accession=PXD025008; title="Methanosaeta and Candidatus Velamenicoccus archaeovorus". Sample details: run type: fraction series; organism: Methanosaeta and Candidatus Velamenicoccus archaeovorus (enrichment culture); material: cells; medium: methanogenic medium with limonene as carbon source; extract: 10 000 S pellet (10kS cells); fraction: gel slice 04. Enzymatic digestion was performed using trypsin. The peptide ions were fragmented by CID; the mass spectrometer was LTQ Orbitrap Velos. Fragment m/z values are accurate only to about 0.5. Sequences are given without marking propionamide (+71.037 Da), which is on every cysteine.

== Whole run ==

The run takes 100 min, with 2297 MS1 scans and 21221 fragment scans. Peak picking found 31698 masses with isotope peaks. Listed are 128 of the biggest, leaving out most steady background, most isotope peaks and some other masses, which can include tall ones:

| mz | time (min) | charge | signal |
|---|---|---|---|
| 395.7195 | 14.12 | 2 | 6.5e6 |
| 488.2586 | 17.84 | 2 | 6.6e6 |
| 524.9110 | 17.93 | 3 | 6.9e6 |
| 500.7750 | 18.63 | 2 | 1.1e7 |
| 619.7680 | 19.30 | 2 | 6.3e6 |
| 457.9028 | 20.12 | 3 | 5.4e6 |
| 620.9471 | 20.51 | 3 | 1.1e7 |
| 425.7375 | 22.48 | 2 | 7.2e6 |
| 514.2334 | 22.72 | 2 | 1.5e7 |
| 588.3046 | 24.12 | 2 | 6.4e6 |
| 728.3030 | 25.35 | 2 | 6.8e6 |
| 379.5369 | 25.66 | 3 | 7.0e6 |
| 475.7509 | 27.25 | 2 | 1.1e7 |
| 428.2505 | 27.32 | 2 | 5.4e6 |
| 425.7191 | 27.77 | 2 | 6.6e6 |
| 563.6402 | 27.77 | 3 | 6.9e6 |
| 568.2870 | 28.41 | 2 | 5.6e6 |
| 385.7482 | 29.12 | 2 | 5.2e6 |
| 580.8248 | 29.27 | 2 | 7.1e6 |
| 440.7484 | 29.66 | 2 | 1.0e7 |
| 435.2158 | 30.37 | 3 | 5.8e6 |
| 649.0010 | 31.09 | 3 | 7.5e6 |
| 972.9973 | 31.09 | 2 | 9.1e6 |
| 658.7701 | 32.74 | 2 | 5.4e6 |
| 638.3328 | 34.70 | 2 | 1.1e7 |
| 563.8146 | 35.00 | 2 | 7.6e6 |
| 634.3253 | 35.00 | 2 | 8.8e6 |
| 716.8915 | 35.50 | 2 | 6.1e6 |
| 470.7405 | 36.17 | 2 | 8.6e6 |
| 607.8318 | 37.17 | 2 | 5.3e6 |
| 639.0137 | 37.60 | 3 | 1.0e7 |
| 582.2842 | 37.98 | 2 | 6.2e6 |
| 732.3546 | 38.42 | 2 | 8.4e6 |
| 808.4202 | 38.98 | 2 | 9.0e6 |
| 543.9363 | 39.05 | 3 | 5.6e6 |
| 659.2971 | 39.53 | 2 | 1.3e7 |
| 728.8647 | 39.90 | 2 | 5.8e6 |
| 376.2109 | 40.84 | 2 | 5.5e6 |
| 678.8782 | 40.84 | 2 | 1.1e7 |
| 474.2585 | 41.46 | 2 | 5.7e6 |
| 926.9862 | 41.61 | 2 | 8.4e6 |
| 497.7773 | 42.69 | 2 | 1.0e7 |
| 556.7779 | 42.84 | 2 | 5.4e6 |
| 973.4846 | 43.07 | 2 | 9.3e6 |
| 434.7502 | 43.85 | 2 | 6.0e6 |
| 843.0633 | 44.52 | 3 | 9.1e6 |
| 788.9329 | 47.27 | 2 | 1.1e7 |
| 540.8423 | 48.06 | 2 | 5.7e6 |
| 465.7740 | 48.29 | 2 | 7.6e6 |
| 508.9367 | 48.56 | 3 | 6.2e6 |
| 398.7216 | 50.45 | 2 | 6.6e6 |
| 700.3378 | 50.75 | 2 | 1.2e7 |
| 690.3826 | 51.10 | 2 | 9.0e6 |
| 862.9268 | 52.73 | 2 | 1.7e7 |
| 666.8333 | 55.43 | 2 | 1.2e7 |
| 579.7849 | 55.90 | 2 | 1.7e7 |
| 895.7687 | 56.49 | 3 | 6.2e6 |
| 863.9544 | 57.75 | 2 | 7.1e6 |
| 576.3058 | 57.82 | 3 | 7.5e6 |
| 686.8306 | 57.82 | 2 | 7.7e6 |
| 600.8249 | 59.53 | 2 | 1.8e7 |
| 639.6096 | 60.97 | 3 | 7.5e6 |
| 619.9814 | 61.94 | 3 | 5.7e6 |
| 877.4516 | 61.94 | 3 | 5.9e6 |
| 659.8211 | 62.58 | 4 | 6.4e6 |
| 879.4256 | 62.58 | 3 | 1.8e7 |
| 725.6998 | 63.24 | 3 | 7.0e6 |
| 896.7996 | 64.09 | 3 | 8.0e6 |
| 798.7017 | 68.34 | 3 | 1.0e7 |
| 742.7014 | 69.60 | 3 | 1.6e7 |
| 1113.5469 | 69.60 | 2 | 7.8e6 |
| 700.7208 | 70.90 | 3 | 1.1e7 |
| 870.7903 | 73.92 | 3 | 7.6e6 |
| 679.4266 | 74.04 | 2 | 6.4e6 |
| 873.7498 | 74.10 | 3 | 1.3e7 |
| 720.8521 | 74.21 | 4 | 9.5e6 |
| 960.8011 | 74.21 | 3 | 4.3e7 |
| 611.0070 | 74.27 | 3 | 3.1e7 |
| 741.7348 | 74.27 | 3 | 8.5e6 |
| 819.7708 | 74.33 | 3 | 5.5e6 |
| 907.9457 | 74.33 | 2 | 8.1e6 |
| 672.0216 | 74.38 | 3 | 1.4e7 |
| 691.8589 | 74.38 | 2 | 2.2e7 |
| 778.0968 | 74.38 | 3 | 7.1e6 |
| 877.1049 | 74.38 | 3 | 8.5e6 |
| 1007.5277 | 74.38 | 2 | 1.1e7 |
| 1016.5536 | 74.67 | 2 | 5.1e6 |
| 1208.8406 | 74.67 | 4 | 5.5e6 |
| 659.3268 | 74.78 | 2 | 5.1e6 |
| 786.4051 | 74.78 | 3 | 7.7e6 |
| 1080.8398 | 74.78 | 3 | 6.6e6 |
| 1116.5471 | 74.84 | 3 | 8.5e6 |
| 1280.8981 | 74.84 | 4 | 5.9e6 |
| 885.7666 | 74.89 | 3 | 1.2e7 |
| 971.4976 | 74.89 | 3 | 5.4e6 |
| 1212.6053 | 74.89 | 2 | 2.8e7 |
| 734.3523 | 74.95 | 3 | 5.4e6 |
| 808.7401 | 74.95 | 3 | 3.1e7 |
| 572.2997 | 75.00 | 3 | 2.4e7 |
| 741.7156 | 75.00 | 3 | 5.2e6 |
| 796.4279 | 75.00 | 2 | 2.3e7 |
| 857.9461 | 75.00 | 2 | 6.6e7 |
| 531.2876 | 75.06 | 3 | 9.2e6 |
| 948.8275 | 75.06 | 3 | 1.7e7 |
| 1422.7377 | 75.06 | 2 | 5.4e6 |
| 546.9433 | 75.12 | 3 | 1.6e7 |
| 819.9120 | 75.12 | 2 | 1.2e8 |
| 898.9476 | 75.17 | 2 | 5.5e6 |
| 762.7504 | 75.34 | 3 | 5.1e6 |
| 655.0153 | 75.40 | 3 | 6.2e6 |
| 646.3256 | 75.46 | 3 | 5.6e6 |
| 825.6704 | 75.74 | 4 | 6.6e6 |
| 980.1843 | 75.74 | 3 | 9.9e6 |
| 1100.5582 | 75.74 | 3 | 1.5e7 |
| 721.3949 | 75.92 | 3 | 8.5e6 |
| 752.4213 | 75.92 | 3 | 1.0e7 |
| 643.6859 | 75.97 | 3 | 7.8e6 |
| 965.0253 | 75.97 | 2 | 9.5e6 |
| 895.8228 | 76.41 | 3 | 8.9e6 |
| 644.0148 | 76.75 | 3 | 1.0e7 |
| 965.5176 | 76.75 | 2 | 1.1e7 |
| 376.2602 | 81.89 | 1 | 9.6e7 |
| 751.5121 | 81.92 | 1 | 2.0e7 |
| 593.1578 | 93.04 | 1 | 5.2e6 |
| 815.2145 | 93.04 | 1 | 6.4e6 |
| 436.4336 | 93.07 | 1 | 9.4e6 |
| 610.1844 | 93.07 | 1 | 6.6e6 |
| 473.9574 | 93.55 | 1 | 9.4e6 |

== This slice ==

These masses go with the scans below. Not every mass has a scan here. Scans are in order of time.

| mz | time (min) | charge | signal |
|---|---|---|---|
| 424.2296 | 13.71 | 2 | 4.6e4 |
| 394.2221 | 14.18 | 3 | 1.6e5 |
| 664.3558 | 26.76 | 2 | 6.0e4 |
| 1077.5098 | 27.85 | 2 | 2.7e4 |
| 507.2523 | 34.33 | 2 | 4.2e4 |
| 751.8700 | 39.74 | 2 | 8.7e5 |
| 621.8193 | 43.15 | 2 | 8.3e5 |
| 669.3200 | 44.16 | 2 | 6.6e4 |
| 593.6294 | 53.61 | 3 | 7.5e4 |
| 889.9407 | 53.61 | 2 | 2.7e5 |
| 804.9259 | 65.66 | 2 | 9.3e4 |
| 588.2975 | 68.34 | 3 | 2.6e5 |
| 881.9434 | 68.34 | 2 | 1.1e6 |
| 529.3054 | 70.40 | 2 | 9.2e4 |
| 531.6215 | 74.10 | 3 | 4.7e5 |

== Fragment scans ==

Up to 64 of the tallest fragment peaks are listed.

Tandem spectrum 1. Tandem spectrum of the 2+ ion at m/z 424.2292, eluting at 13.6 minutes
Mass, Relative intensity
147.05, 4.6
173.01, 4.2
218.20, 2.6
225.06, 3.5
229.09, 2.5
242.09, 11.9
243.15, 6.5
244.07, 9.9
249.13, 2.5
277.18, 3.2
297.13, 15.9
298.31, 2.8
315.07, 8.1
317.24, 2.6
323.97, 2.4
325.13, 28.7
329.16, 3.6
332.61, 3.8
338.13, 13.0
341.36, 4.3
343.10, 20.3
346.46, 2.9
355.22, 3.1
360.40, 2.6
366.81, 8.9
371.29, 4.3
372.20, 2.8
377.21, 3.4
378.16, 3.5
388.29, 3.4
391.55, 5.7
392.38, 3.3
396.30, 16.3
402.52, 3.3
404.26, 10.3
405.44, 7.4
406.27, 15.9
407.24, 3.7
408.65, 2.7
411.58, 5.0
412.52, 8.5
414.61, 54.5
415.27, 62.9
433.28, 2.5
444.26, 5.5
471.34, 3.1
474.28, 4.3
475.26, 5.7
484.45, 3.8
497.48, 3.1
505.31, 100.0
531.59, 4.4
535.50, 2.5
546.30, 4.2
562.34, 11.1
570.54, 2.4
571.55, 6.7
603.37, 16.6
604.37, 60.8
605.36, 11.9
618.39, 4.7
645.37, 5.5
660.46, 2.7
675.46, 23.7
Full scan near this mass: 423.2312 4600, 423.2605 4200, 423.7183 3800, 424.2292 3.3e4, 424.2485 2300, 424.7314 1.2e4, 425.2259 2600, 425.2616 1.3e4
Call: GDAVTSVAK (prob. 99%)
Peak annotations: 147.05 = y1 | 173.01 = b2 | 218.20 = y2 | 244.07 = b3 | 317.24 = y3 | 325.13 = b4-H2O | 338.13 = y7(2+) | 343.10 = b4 | 404.26 = y4 | 415.27 = precursor-H2O(2+) | 444.26 = b5 | 505.31 = y5 | 604.37 = y6 | 605.36 = y6 iso1 | 675.46 = y7

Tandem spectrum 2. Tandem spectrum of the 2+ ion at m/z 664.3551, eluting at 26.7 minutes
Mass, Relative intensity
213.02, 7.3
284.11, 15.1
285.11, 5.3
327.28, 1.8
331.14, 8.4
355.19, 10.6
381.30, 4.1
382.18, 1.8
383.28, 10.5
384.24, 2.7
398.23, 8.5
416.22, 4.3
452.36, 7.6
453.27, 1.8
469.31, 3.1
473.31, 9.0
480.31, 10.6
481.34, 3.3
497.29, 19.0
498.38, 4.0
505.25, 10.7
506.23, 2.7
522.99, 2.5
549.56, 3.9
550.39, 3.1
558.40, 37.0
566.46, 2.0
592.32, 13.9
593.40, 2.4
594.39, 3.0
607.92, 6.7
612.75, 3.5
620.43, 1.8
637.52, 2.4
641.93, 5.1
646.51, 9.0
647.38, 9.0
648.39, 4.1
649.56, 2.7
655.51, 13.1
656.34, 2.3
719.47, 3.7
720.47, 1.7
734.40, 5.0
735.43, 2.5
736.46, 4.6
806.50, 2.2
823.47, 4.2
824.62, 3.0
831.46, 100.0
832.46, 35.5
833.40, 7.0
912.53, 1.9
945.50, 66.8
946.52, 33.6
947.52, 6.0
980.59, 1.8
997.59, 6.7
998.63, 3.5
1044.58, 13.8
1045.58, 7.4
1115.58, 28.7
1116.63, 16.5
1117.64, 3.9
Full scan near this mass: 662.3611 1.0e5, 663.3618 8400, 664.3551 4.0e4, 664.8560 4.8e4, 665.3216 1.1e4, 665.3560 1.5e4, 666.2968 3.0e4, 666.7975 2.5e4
Call: LVAVNPAASCPSK (prob. 99%)
Peak annotations: 284.11 = b3 | 331.14 = y3 | 355.19 = a4 | 383.28 = b4 | 384.24 = b4 iso1 | 416.22 = y8(2+) | 469.31 = a5 | 473.31 = y9(2+) | 480.31 = b5-NH3 | 481.34 = b5-NH3 iso1 | 497.29 = b5 | 498.38 = b5 iso1 | 505.25 = y4 | 506.23 = y4 iso1 | 558.40 = y11(2+) | 592.32 = y5 | 593.40 = y5 iso1 | 594.39 = b6 | 607.92 = y12(2+) | 647.38 = b7-H2O | 655.51 = precursor-H2O(2+) | 719.47 = b8-NH3 | 720.47 = b8-NH3 iso1 | 734.40 = y7 | 735.43 = y7 iso1 | 736.46 = b8 | 806.50 = b9-NH3 | 823.47 = b9 | 831.46 = y8 | 832.46 = y8 iso1 | 945.50 = y9 | 946.52 = y9 iso1 | 980.59 = b10-NH3 | 997.59 = b10 | 998.63 = b10 iso1 | 1044.58 = y10 | 1045.58 = y10 iso1 | 1115.58 = y11 | 1116.63 = y11 iso1

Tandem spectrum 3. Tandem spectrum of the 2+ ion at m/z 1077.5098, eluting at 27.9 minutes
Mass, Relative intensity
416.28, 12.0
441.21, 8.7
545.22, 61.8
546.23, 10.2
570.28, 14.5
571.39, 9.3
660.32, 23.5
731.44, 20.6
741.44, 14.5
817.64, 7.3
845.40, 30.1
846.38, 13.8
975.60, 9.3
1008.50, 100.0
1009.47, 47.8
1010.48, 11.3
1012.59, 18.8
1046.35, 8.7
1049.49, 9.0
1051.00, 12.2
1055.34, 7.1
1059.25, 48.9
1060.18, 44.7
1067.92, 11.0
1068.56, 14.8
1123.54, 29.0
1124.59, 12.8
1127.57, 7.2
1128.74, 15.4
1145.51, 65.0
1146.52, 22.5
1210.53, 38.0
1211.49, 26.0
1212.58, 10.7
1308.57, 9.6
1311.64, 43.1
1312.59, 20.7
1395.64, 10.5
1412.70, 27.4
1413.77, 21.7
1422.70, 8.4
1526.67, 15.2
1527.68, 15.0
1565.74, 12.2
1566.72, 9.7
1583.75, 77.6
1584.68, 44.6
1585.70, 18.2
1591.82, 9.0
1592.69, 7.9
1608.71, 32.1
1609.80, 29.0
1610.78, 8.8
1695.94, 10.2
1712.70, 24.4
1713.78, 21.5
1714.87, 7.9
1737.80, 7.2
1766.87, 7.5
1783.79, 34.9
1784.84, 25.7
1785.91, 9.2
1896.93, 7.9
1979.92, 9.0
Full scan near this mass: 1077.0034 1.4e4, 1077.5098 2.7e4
Call: KGAIAEGNTTSDYNADEIQR selected as M+1 (prob. 99%)
Peak annotations: 416.28 = y3 | 441.21 = b5 | 545.22 = y4 | 546.23 = y4 iso1 | 570.28 = b6 | 660.32 = y5 | 731.44 = y6 | 741.44 = b8 | 845.40 = y7 | 846.38 = y7 iso1 | 975.60 = y18-H2O(2+) | 1008.50 = y8 | 1009.47 = y8 iso1 | 1012.59 = b11-H2O | 1067.92 = precursor-H2O(2+) | 1123.54 = y9 | 1124.59 = y9 iso1 | 1127.57 = b12-H2O | 1145.51 = b12 | 1146.52 = b12 iso1 | 1210.53 = y10 | 1211.49 = y10 iso1 | 1308.57 = b13 | 1311.64 = y11 | 1312.59 = y11 iso1 | 1395.64 = y12-NH3 | 1412.70 = y12 | 1413.77 = y12 iso1 | 1422.70 = b14 | 1526.67 = y13 | 1527.68 = y13 iso1 | 1565.74 = y14-H2O | 1583.75 = y14 | 1584.68 = y14 iso1 | 1608.71 = b16 | 1609.80 = b16 iso1 | 1712.70 = y15 | 1713.78 = y15 iso1 | 1737.80 = b17 | 1766.87 = y16-NH3 | 1783.79 = y16 | 1784.84 = y16 iso1 | 1896.93 = y17

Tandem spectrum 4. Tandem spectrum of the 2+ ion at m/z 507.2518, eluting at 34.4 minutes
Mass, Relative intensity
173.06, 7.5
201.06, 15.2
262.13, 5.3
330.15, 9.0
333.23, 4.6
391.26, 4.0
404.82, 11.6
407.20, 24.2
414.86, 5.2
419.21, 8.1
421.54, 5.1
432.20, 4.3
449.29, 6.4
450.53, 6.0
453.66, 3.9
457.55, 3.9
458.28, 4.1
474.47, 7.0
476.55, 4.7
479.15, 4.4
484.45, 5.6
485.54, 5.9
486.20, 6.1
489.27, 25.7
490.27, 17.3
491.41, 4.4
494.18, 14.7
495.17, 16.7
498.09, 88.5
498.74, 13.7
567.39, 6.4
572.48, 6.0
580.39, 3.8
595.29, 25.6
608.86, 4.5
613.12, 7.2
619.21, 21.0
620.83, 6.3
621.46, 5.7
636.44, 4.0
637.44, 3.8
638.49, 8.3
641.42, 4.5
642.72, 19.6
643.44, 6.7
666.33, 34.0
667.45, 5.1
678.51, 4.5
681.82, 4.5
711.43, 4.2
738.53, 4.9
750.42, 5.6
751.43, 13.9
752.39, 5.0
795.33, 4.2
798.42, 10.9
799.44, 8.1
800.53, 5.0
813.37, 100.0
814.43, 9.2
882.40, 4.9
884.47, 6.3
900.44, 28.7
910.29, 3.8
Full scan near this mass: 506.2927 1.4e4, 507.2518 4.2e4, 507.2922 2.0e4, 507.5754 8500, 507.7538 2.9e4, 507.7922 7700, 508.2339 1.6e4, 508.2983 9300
Call: ISFATSMEK (prob. 99%)
Peak annotations: 173.06 = a2 | 201.06 = b2 | 330.15 = b3-H2O | 391.26 = a4 | 407.20 = y3 | 419.21 = b4 | 494.18 = y4 | 498.09 = precursor-H2O(2+) | 595.29 = y5 | 666.33 = y6 | 667.45 = y6 iso1 | 795.33 = y7-H2O | 813.37 = y7 | 814.43 = y7 iso1 | 882.40 = y8-H2O | 900.44 = y8

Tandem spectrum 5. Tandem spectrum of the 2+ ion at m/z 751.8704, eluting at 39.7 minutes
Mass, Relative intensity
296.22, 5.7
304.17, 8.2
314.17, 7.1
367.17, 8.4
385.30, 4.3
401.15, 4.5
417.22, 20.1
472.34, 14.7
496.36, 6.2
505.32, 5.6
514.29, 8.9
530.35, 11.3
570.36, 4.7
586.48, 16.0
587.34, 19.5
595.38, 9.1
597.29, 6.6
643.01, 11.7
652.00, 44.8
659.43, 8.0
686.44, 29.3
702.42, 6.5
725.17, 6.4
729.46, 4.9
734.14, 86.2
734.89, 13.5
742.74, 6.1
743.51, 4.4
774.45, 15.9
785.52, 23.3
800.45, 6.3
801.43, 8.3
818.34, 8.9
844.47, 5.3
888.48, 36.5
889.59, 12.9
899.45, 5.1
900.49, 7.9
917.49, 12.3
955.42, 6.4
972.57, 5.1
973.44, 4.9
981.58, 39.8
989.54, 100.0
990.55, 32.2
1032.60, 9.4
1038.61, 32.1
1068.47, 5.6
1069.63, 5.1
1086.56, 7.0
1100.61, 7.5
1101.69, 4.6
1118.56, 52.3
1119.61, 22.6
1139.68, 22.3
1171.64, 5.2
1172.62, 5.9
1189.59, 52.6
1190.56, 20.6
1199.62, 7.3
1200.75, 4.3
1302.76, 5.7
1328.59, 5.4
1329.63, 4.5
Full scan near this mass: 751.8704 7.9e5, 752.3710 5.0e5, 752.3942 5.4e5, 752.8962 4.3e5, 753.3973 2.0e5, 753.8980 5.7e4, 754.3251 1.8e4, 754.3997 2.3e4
Call: EAIAETNDELLER (prob. 99%)
Peak annotations: 296.22 = b3-H2O | 304.17 = y2 | 314.17 = b3 | 367.17 = b4-H2O | 385.30 = b4 | 417.22 = y3 | 496.36 = b5-H2O | 514.29 = b5 | 530.35 = y4 | 586.48 = y10-H2O(2+) | 587.34 = a6 | 595.38 = y10(2+) | 597.29 = b6-H2O | 643.01 = y11-H2O(2+) | 652.00 = y11(2+) | 659.43 = y5 | 729.46 = b7 | 774.45 = y6 | 844.47 = b8 | 888.48 = y7 | 889.59 = y7 iso1 | 955.42 = b9-H2O | 972.57 = y8-NH3 | 973.44 = b9 | 989.54 = y8 | 990.55 = y8 iso1 | 1068.47 = b10-H2O | 1086.56 = b10 | 1100.61 = y9-H2O | 1101.69 = y9-H2O iso1 | 1118.56 = y9 | 1119.61 = y9 iso1 | 1172.62 = y10-NH3 | 1189.59 = y10 | 1190.56 = y10 iso1 | 1199.62 = b11 | 1200.75 = b11 iso1 | 1302.76 = y11 | 1328.59 = b12 | 1329.63 = b12 iso1

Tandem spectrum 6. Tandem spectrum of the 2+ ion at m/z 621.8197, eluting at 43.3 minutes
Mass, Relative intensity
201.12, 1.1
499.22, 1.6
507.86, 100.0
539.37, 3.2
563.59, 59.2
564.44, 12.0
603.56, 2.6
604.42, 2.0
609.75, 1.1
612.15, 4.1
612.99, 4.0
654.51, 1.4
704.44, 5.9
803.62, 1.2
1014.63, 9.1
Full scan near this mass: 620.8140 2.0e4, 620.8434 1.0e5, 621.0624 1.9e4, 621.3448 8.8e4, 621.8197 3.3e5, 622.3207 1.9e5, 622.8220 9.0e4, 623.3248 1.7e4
Call: DIPNVSEEALR (prob. 90%)
Peak annotations: 201.12 = a2 | 507.86 = y9(2+) | 539.37 = b5 | 704.44 = y6 | 1014.63 = y9

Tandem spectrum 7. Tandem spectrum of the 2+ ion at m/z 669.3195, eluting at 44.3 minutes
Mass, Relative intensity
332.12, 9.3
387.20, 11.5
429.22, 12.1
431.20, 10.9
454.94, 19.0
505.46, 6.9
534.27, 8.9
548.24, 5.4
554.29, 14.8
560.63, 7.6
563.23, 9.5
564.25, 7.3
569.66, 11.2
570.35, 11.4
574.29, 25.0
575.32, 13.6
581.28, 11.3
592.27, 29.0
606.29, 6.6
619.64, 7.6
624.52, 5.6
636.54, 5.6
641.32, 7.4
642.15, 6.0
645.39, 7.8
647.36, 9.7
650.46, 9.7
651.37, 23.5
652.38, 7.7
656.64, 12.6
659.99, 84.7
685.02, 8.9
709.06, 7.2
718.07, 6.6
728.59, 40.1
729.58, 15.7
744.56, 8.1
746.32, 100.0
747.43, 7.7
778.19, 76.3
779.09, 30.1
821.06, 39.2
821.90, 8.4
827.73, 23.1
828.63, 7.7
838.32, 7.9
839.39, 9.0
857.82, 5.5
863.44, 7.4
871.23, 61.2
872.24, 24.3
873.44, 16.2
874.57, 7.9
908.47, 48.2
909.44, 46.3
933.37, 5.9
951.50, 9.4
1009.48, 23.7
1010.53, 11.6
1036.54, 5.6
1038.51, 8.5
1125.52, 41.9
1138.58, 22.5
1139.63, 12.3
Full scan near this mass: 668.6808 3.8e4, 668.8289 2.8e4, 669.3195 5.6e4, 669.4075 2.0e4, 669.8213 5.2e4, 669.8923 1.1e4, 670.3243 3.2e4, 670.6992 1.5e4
Call: VLSEYPDFPDR (prob. 99%)
Peak annotations: 387.20 = y3 | 429.22 = b4 | 534.27 = y4 | 563.23 = y9(2+) | 574.29 = b5-H2O | 592.27 = b5 | 659.99 = precursor-H2O(2+) | 746.32 = y6 | 747.43 = y6 iso1 | 909.44 = y7 | 933.37 = b8-H2O | 951.50 = b8 | 1038.51 = y8 | 1125.52 = y9

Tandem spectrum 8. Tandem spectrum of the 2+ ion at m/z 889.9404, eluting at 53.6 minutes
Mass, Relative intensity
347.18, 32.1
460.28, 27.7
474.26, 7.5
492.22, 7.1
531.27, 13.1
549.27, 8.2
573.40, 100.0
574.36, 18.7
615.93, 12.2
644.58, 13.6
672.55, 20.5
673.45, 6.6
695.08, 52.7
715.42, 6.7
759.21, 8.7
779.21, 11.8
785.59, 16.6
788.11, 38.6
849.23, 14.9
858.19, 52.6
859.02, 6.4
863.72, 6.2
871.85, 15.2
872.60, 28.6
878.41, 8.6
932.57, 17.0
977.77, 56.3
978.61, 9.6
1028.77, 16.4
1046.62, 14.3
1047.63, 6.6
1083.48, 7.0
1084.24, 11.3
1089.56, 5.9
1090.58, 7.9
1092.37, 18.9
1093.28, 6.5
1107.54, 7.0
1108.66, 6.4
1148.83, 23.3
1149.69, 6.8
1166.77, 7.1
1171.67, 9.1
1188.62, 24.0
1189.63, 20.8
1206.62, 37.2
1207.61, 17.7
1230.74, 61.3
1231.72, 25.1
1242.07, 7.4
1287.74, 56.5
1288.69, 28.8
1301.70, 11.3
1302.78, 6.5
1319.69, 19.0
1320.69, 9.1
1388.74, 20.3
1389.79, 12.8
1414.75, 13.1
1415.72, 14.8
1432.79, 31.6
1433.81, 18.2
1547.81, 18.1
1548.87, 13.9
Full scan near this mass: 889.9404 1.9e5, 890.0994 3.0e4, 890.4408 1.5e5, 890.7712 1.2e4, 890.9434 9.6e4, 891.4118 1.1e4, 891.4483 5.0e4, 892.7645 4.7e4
Call: GFGETGPSNM(+15.99)LVLIDGR (prob. 99%)
Peak annotations: 347.18 = y3 | 460.28 = y4 | 474.26 = b5-H2O | 492.22 = b5 | 531.27 = b6-H2O | 549.27 = b6 | 573.40 = y5 | 574.36 = y5 iso1 | 615.93 = y11(2+) | 644.58 = y12(2+) | 672.55 = y6 | 673.45 = y6 iso1 | 695.08 = y13(2+) | 715.42 = b8-H2O | 785.59 = y7 | 788.11 = y15(2+) | 932.57 = y8 | 1046.62 = y9 | 1047.63 = y9 iso1 | 1089.56 = b11-H2O | 1090.58 = b11-NH3 | 1107.54 = b11 | 1188.62 = b12-H2O | 1189.63 = b12-H2O iso1 | 1206.62 = b12 | 1207.61 = b12 iso1 | 1230.74 = y11 | 1231.72 = y11 iso1 | 1287.74 = y12 | 1288.69 = y12 iso1 | 1301.70 = b13-H2O | 1319.69 = b13 | 1320.69 = b13 iso1 | 1388.74 = y13 | 1389.79 = y13 iso1 | 1414.75 = b14-H2O | 1415.72 = b14-NH3 | 1432.79 = b14 | 1433.81 = b14 iso1 | 1547.81 = b15 | 1548.87 = b15 iso1

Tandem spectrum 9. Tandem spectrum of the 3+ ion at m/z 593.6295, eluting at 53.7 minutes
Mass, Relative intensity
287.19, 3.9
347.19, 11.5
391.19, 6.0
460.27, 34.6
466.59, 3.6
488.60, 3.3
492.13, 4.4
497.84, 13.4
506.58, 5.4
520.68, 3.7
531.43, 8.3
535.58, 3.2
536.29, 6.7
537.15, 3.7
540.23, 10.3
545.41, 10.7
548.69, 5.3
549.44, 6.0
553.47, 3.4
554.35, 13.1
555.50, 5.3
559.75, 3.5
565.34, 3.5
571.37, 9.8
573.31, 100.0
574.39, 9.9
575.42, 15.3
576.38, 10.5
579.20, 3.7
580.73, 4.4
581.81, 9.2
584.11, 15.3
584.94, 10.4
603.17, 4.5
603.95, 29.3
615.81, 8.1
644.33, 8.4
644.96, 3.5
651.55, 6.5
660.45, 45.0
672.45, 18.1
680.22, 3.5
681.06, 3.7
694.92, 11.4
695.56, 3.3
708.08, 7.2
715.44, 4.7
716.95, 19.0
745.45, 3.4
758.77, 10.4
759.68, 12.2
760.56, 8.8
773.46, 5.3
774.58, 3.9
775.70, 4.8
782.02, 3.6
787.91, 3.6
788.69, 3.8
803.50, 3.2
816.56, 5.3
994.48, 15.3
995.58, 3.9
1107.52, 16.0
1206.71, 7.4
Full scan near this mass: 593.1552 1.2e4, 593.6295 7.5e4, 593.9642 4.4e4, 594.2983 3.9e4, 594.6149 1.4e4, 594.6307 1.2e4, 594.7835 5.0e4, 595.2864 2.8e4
Same neutral mass as scan 8, at another charge and at about the same time. The peaks in common include that scan's y3, y4, y5, y6, y11(2+), y12(2+), y13(2+) and y15(2+).
Call: GFGETGPSNM(+15.99)LVLIDGR (prob. 99%)
Peak annotations: 287.19 = y5(2+) | 347.19 = y3 | 391.19 = b4 | 460.27 = y4 | 492.13 = b5 | 497.84 = b10(2+) | 545.41 = b11-H2O(2+) | 554.35 = b11(2+) | 573.31 = y5 | 574.39 = y5 iso1 | 603.95 = b12(2+) | 615.81 = y11(2+) | 644.33 = y12(2+) | 660.45 = b13(2+) | 672.45 = y6 | 694.92 = y13(2+) | 716.95 = b14(2+) | 759.68 = y14(2+) | 787.91 = y15(2+) | 994.48 = b10 | 995.58 = b10 iso1 | 1107.52 = b11 | 1206.71 = b12

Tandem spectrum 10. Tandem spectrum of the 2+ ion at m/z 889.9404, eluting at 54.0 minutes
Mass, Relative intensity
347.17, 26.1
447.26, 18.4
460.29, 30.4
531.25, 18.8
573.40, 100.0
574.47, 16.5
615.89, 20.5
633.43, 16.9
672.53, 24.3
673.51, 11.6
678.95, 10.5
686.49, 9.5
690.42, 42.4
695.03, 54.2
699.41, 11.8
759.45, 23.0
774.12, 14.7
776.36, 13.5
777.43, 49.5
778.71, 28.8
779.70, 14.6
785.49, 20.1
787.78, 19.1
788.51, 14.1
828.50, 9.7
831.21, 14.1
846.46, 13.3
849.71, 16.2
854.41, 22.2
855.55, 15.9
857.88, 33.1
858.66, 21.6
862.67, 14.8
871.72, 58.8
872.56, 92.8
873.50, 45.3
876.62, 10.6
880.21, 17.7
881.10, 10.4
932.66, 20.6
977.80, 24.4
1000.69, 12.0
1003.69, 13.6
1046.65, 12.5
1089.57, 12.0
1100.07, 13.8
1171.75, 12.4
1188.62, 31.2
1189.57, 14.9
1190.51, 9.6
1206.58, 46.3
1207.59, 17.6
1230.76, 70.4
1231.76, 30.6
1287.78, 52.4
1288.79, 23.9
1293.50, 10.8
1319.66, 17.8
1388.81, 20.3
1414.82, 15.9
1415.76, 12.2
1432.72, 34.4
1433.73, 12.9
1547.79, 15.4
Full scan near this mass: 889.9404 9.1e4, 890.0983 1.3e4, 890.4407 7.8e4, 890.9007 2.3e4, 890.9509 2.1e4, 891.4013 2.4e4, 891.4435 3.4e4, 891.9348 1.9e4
The same precursor as scan 8 and at about the same time. Shared peaks include that scan's y7, y8, y9, y11, y11(2+), y12, y13 and y13(2+).
Call: GFGETGPSNM(+15.99)LVLIDGR (prob. 99%)
Peak annotations: 347.17 = y3 | 460.29 = y4 | 531.25 = b6-H2O | 573.40 = y5 | 574.47 = y5 iso1 | 615.89 = y11(2+) | 672.53 = y6 | 673.51 = y6 iso1 | 695.03 = y13(2+) | 759.45 = y14(2+) | 785.49 = y7 | 932.66 = y8 | 1046.65 = y9 | 1089.57 = b11-H2O | 1188.62 = b12-H2O | 1206.58 = b12 | 1207.59 = b12 iso1 | 1230.76 = y11 | 1231.76 = y11 iso1 | 1287.78 = y12 | 1288.79 = y12 iso1 | 1319.66 = b13 | 1388.81 = y13 | 1414.82 = b14-H2O | 1432.72 = b14 | 1433.73 = b14 iso1 | 1547.79 = b15

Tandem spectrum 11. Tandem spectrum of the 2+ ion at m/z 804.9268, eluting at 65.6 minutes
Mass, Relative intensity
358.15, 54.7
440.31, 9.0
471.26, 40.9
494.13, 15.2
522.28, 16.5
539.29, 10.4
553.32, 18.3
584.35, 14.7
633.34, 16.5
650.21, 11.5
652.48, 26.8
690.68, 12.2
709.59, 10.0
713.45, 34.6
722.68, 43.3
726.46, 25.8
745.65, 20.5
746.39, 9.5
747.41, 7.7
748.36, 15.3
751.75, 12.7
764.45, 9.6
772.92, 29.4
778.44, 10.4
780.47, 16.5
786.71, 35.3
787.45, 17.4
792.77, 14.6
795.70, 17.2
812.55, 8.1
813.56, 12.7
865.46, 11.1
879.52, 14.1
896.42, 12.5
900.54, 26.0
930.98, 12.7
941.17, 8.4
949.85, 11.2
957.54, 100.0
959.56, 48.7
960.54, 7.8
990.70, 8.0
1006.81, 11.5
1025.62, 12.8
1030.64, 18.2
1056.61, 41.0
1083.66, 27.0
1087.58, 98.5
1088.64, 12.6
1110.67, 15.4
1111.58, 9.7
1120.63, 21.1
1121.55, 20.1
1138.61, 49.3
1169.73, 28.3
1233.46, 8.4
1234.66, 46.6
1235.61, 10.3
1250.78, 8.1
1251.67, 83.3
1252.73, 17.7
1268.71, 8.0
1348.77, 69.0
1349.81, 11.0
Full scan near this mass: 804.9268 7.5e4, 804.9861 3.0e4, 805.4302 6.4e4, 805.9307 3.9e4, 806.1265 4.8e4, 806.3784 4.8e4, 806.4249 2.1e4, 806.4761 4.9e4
Call: IM(+15.99)NFGAFVEILPNK (prob. 99%)
Peak annotations: 358.15 = y3 or b3-NH3 | 471.26 = y4 | 522.28 = b4 | 584.35 = y5 | 633.34 = b6-NH3 | 650.21 = b6 | 713.45 = y6 | 748.36 = y13(2+) | 812.55 = y7 | 879.52 = b8-NH3 | 896.42 = b8 | 959.56 = y8 | 960.54 = y8 iso1 | 1025.62 = b9 | 1030.64 = y9 | 1087.58 = y10 | 1088.64 = y10 iso1 | 1120.63 = b10-H2O | 1138.61 = b10 | 1234.66 = y11 | 1235.61 = y11 iso1 | 1251.67 = b11 | 1252.73 = b11 iso1 | 1348.77 = y12 | 1349.81 = y12 iso1

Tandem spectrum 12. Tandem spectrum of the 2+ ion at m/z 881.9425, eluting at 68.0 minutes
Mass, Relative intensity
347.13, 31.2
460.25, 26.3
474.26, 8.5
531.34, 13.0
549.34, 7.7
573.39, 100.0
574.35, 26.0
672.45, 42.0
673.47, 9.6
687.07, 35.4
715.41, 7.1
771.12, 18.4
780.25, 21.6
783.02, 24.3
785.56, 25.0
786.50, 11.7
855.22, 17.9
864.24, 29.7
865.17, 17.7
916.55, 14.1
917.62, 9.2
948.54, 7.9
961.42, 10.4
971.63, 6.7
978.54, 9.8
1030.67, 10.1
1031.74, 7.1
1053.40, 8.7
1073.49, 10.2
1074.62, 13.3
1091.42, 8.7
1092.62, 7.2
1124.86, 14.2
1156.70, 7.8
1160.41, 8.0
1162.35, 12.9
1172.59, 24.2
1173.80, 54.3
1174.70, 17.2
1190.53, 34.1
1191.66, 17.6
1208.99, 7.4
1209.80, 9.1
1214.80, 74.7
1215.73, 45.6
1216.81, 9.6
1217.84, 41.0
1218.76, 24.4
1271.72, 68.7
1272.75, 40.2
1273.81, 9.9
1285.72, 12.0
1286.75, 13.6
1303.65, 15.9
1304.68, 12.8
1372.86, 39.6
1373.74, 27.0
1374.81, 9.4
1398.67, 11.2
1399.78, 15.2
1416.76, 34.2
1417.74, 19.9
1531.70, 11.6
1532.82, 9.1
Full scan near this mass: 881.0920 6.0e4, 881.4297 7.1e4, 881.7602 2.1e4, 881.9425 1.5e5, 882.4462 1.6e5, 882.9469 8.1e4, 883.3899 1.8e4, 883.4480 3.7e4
Relative to scan 8, this peptide measures about 16.00 Da lighter. Shared peaks include that scan's b6, y3, y4, y5, y6 and y7. Shifted by that mass: that scan's b11 to 1091.42, b12 to 1190.53, b13 to 1303.65, b14 to 1416.76, b15 to 1531.70.
Call: GFGETGPSNMLVLIDGR (prob. 99%)
Peak annotations: 347.13 = y3 | 460.25 = y4 | 474.26 = b5-H2O | 531.34 = b6-H2O | 549.34 = b6 | 573.39 = y5 | 574.35 = y5 iso1 | 672.45 = y6 | 673.47 = y6 iso1 | 687.07 = y13(2+) | 715.41 = b8-H2O | 771.12 = y15-H2O(2+) | 785.56 = y7 | 786.50 = y7 iso1 | 916.55 = y8 | 917.62 = y8 iso1 | 961.42 = b10-NH3 | 978.54 = b10 | 1030.67 = y9 | 1031.74 = y9 iso1 | 1073.49 = b11-H2O | 1091.42 = b11 | 1092.62 = b11 iso1 | 1172.59 = b12-H2O | 1190.53 = b12 | 1191.66 = b12 iso1 | 1214.80 = y11 | 1215.73 = y11 iso1 | 1271.72 = y12 | 1272.75 = y12 iso1 | 1285.72 = b13-H2O | 1303.65 = b13 | 1304.68 = b13 iso1 | 1372.86 = y13 | 1373.74 = y13 iso1 | 1398.67 = b14-H2O | 1399.78 = b14-NH3 | 1416.76 = b14 | 1417.74 = b14 iso1 | 1531.70 = b15 | 1532.82 = b15 iso1

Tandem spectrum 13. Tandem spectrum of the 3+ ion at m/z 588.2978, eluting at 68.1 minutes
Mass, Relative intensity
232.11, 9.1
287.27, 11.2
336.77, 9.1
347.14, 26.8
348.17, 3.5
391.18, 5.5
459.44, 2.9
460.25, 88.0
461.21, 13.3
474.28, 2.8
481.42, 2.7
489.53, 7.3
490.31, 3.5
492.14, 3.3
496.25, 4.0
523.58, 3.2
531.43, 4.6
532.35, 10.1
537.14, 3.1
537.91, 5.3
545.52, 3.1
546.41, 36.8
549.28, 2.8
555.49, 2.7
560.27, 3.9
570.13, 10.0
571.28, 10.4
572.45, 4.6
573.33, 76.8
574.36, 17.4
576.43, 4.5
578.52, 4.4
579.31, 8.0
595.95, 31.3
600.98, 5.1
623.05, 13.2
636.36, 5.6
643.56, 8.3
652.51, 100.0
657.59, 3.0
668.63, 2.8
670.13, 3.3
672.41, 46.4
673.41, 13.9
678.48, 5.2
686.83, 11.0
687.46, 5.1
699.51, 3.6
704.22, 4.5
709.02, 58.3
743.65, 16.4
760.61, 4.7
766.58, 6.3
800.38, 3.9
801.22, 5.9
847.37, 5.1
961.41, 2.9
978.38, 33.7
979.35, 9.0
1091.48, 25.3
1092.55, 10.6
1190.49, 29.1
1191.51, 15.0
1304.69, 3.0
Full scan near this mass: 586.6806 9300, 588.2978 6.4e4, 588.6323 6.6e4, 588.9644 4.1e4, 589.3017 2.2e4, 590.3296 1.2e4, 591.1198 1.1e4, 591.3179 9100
Same neutral mass as scan 12, in a different charge state and at about the same time. The peaks in common include that scan's b10, b11, b12, y3, y4, y5, y6 and y13(2+).
Call: GFGETGPSNMLVLIDGR (prob. 99%)
Peak annotations: 232.11 = y2 | 287.27 = y5(2+) | 336.77 = y6(2+) | 347.14 = y3 | 391.18 = b4 | 460.25 = y4 | 461.21 = y4 iso1 | 474.28 = b5-H2O | 492.14 = b5 | 546.41 = b11(2+) | 549.28 = b6 | 573.33 = y5 | 574.36 = y5 iso1 | 595.95 = b12(2+) | 636.36 = y12(2+) | 643.56 = b13-H2O(2+) | 652.51 = b13(2+) | 672.41 = y6 | 673.41 = y6 iso1 | 686.83 = y13(2+) | 709.02 = b14(2+) | 766.58 = b15(2+) | 847.37 = b9 | 961.41 = b10-NH3 | 978.38 = b10 | 979.35 = b10 iso1 | 1091.48 = b11 | 1092.55 = b11 iso1 | 1190.49 = b12 | 1191.51 = b12 iso1

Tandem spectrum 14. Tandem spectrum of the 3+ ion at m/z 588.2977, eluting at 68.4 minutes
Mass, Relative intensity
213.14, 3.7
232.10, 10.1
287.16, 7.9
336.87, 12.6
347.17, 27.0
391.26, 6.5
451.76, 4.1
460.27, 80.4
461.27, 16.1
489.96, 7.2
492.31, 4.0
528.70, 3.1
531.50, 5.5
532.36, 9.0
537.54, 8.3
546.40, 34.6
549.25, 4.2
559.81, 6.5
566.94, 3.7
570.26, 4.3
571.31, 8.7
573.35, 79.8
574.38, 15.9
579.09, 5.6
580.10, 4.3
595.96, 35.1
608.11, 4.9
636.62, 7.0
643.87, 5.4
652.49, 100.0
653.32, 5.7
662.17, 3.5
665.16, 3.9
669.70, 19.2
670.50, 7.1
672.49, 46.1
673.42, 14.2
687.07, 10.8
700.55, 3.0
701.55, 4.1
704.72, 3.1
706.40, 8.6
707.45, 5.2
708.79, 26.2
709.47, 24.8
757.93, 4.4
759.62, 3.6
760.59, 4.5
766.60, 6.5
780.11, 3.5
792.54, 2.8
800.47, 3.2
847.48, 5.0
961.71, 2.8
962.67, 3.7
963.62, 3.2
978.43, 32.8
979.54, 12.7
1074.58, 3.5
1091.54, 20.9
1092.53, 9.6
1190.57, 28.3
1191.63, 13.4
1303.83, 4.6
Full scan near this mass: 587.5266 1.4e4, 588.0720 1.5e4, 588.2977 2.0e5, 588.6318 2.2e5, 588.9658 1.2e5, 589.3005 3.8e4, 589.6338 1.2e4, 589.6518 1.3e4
Same precursor as scan 13 and at about the same time. Recurring here: that scan's y2, y3, y4, y5, y5(2+), y6, y6(2+) and y13(2+).
Call: GFGETGPSNMLVLIDGR (prob. 99%)
Peak annotations: 232.10 = y2 | 287.16 = y5(2+) | 336.87 = y6(2+) | 347.17 = y3 | 391.26 = b4 | 460.27 = y4 | 461.27 = y4 iso1 | 489.96 = b10(2+) | 492.31 = b5 | 537.54 = b11-H2O(2+) | 546.40 = b11(2+) | 549.25 = b6 | 573.35 = y5 | 574.38 = y5 iso1 | 595.96 = b12(2+) | 652.49 = b13(2+) | 672.49 = y6 | 673.42 = y6 iso1 | 687.07 = y13(2+) | 708.79 = b14(2+) | 766.60 = b15(2+) | 780.11 = y15(2+) | 847.48 = b9 | 978.43 = b10 | 979.54 = b10 iso1 | 1091.54 = b11 | 1092.53 = b11 iso1 | 1190.57 = b12 | 1191.63 = b12 iso1

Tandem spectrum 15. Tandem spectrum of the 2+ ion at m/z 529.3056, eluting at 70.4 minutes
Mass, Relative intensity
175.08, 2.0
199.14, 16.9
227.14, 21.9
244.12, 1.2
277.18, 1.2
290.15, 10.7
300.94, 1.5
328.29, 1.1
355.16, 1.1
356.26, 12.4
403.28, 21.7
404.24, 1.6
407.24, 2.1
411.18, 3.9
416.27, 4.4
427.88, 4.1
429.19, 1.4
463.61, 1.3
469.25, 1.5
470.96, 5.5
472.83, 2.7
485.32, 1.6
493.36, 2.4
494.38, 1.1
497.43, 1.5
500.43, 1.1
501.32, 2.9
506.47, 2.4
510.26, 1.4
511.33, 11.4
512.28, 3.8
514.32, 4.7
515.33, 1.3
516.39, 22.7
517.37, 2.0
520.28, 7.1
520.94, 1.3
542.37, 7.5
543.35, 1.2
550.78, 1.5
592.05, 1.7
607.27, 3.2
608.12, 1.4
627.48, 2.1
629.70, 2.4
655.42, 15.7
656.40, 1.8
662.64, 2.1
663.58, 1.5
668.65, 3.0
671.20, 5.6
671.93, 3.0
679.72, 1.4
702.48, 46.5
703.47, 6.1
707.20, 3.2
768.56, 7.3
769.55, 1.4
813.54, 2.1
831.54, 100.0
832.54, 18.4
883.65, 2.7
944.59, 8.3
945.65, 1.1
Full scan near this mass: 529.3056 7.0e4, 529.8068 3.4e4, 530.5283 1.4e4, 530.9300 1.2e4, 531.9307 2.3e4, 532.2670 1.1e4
Call: ILEWILDR (prob. 99%)
Peak annotations: 199.14 = a2 | 227.14 = b2 | 290.15 = y2 | 356.26 = b3 | 403.28 = y3 | 404.24 = y3 iso1 | 416.27 = y6(2+) | 472.83 = y7(2+) | 514.32 = a4 | 516.39 = y4 | 517.37 = y4 iso1 | 542.37 = b4 | 543.35 = b4 iso1 | 627.48 = a5 | 655.42 = b5 | 656.40 = b5 iso1 | 702.48 = y5 | 703.47 = y5 iso1 | 768.56 = b6 | 769.55 = b6 iso1 | 813.54 = y6-H2O | 831.54 = y6 | 832.54 = y6 iso1 | 883.65 = b7 | 944.59 = y7 | 945.65 = y7 iso1

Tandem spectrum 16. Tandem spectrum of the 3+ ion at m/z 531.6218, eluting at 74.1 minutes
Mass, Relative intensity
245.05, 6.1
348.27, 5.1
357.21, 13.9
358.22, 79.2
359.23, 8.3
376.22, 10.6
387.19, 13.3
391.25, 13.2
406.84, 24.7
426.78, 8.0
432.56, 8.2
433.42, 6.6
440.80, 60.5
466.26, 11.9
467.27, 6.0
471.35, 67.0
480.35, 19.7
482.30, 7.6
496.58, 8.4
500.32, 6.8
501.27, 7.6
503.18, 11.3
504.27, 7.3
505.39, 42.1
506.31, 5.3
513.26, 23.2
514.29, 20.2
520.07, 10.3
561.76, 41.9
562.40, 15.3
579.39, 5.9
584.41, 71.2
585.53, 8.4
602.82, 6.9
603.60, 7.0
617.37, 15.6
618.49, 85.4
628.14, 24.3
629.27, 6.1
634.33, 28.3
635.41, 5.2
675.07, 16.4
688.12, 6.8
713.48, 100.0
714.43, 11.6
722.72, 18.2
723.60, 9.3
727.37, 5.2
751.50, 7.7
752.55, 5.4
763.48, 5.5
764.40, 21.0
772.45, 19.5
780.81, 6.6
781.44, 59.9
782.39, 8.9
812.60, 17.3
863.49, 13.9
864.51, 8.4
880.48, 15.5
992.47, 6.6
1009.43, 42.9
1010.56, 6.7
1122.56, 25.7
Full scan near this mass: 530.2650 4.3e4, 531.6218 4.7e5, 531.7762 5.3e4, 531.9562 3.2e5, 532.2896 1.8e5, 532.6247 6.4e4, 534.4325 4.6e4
Compared with scan 11, the neutral mass is about 16.00 Da lighter. Recurring here: scan 11's y4, y5, y6 and y7. Moved by the same mass: scan 11's b4 to 506.31, b6 to 634.33, b8 to 880.48, b9 to 1009.43, b10 to 1122.56.
Call: IMNFGAFVEILPNK (prob. 99%)
Peak annotations: 245.05 = b2 | 357.21 = y6(2+) | 358.22 = y3 | 391.25 = b7(2+) | 406.84 = y7(2+) | 440.80 = b8(2+) | 471.35 = y4 | 480.35 = y8(2+) | 505.39 = b9(2+) | 506.31 = b4 | 561.76 = b10(2+) | 584.41 = y5 | 585.53 = y5 iso1 | 618.49 = b11(2+) | 634.33 = b6 | 635.41 = b6 iso1 | 675.07 = y12(2+) | 713.48 = y6 | 714.43 = y6 iso1 | 763.48 = b7-H2O | 764.40 = b7-NH3 | 781.44 = b7 | 782.39 = b7 iso1 | 812.60 = y7 | 863.49 = b8-NH3 | 864.51 = b8-NH3 iso1 | 880.48 = b8 | 992.47 = b9-NH3 | 1009.43 = b9 | 1010.56 = b9 iso1 | 1122.56 = b10

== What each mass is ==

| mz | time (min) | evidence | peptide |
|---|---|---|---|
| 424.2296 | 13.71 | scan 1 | GDAVTSVAK |
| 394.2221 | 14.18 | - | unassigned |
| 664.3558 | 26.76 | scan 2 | LVAVNPAASCPSK |
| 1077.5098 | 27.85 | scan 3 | KGAIAEGNTTSDYNADEIQR selected as M+1 |
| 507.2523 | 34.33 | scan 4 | ISFATSMEK |
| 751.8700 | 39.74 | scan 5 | EAIAETNDELLER |
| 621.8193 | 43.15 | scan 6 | DIPNVSEEALR |
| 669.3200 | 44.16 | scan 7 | VLSEYPDFPDR |
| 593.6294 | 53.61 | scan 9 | GFGETGPSNM(+15.99)LVLIDGR |
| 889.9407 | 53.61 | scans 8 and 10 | GFGETGPSNM(+15.99)LVLIDGR |
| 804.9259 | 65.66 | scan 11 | IM(+15.99)NFGAFVEILPNK |
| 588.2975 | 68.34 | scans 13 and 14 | GFGETGPSNMLVLIDGR |
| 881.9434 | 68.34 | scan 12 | GFGETGPSNMLVLIDGR |
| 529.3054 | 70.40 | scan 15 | ILEWILDR |
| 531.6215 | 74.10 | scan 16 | IMNFGAFVEILPNK |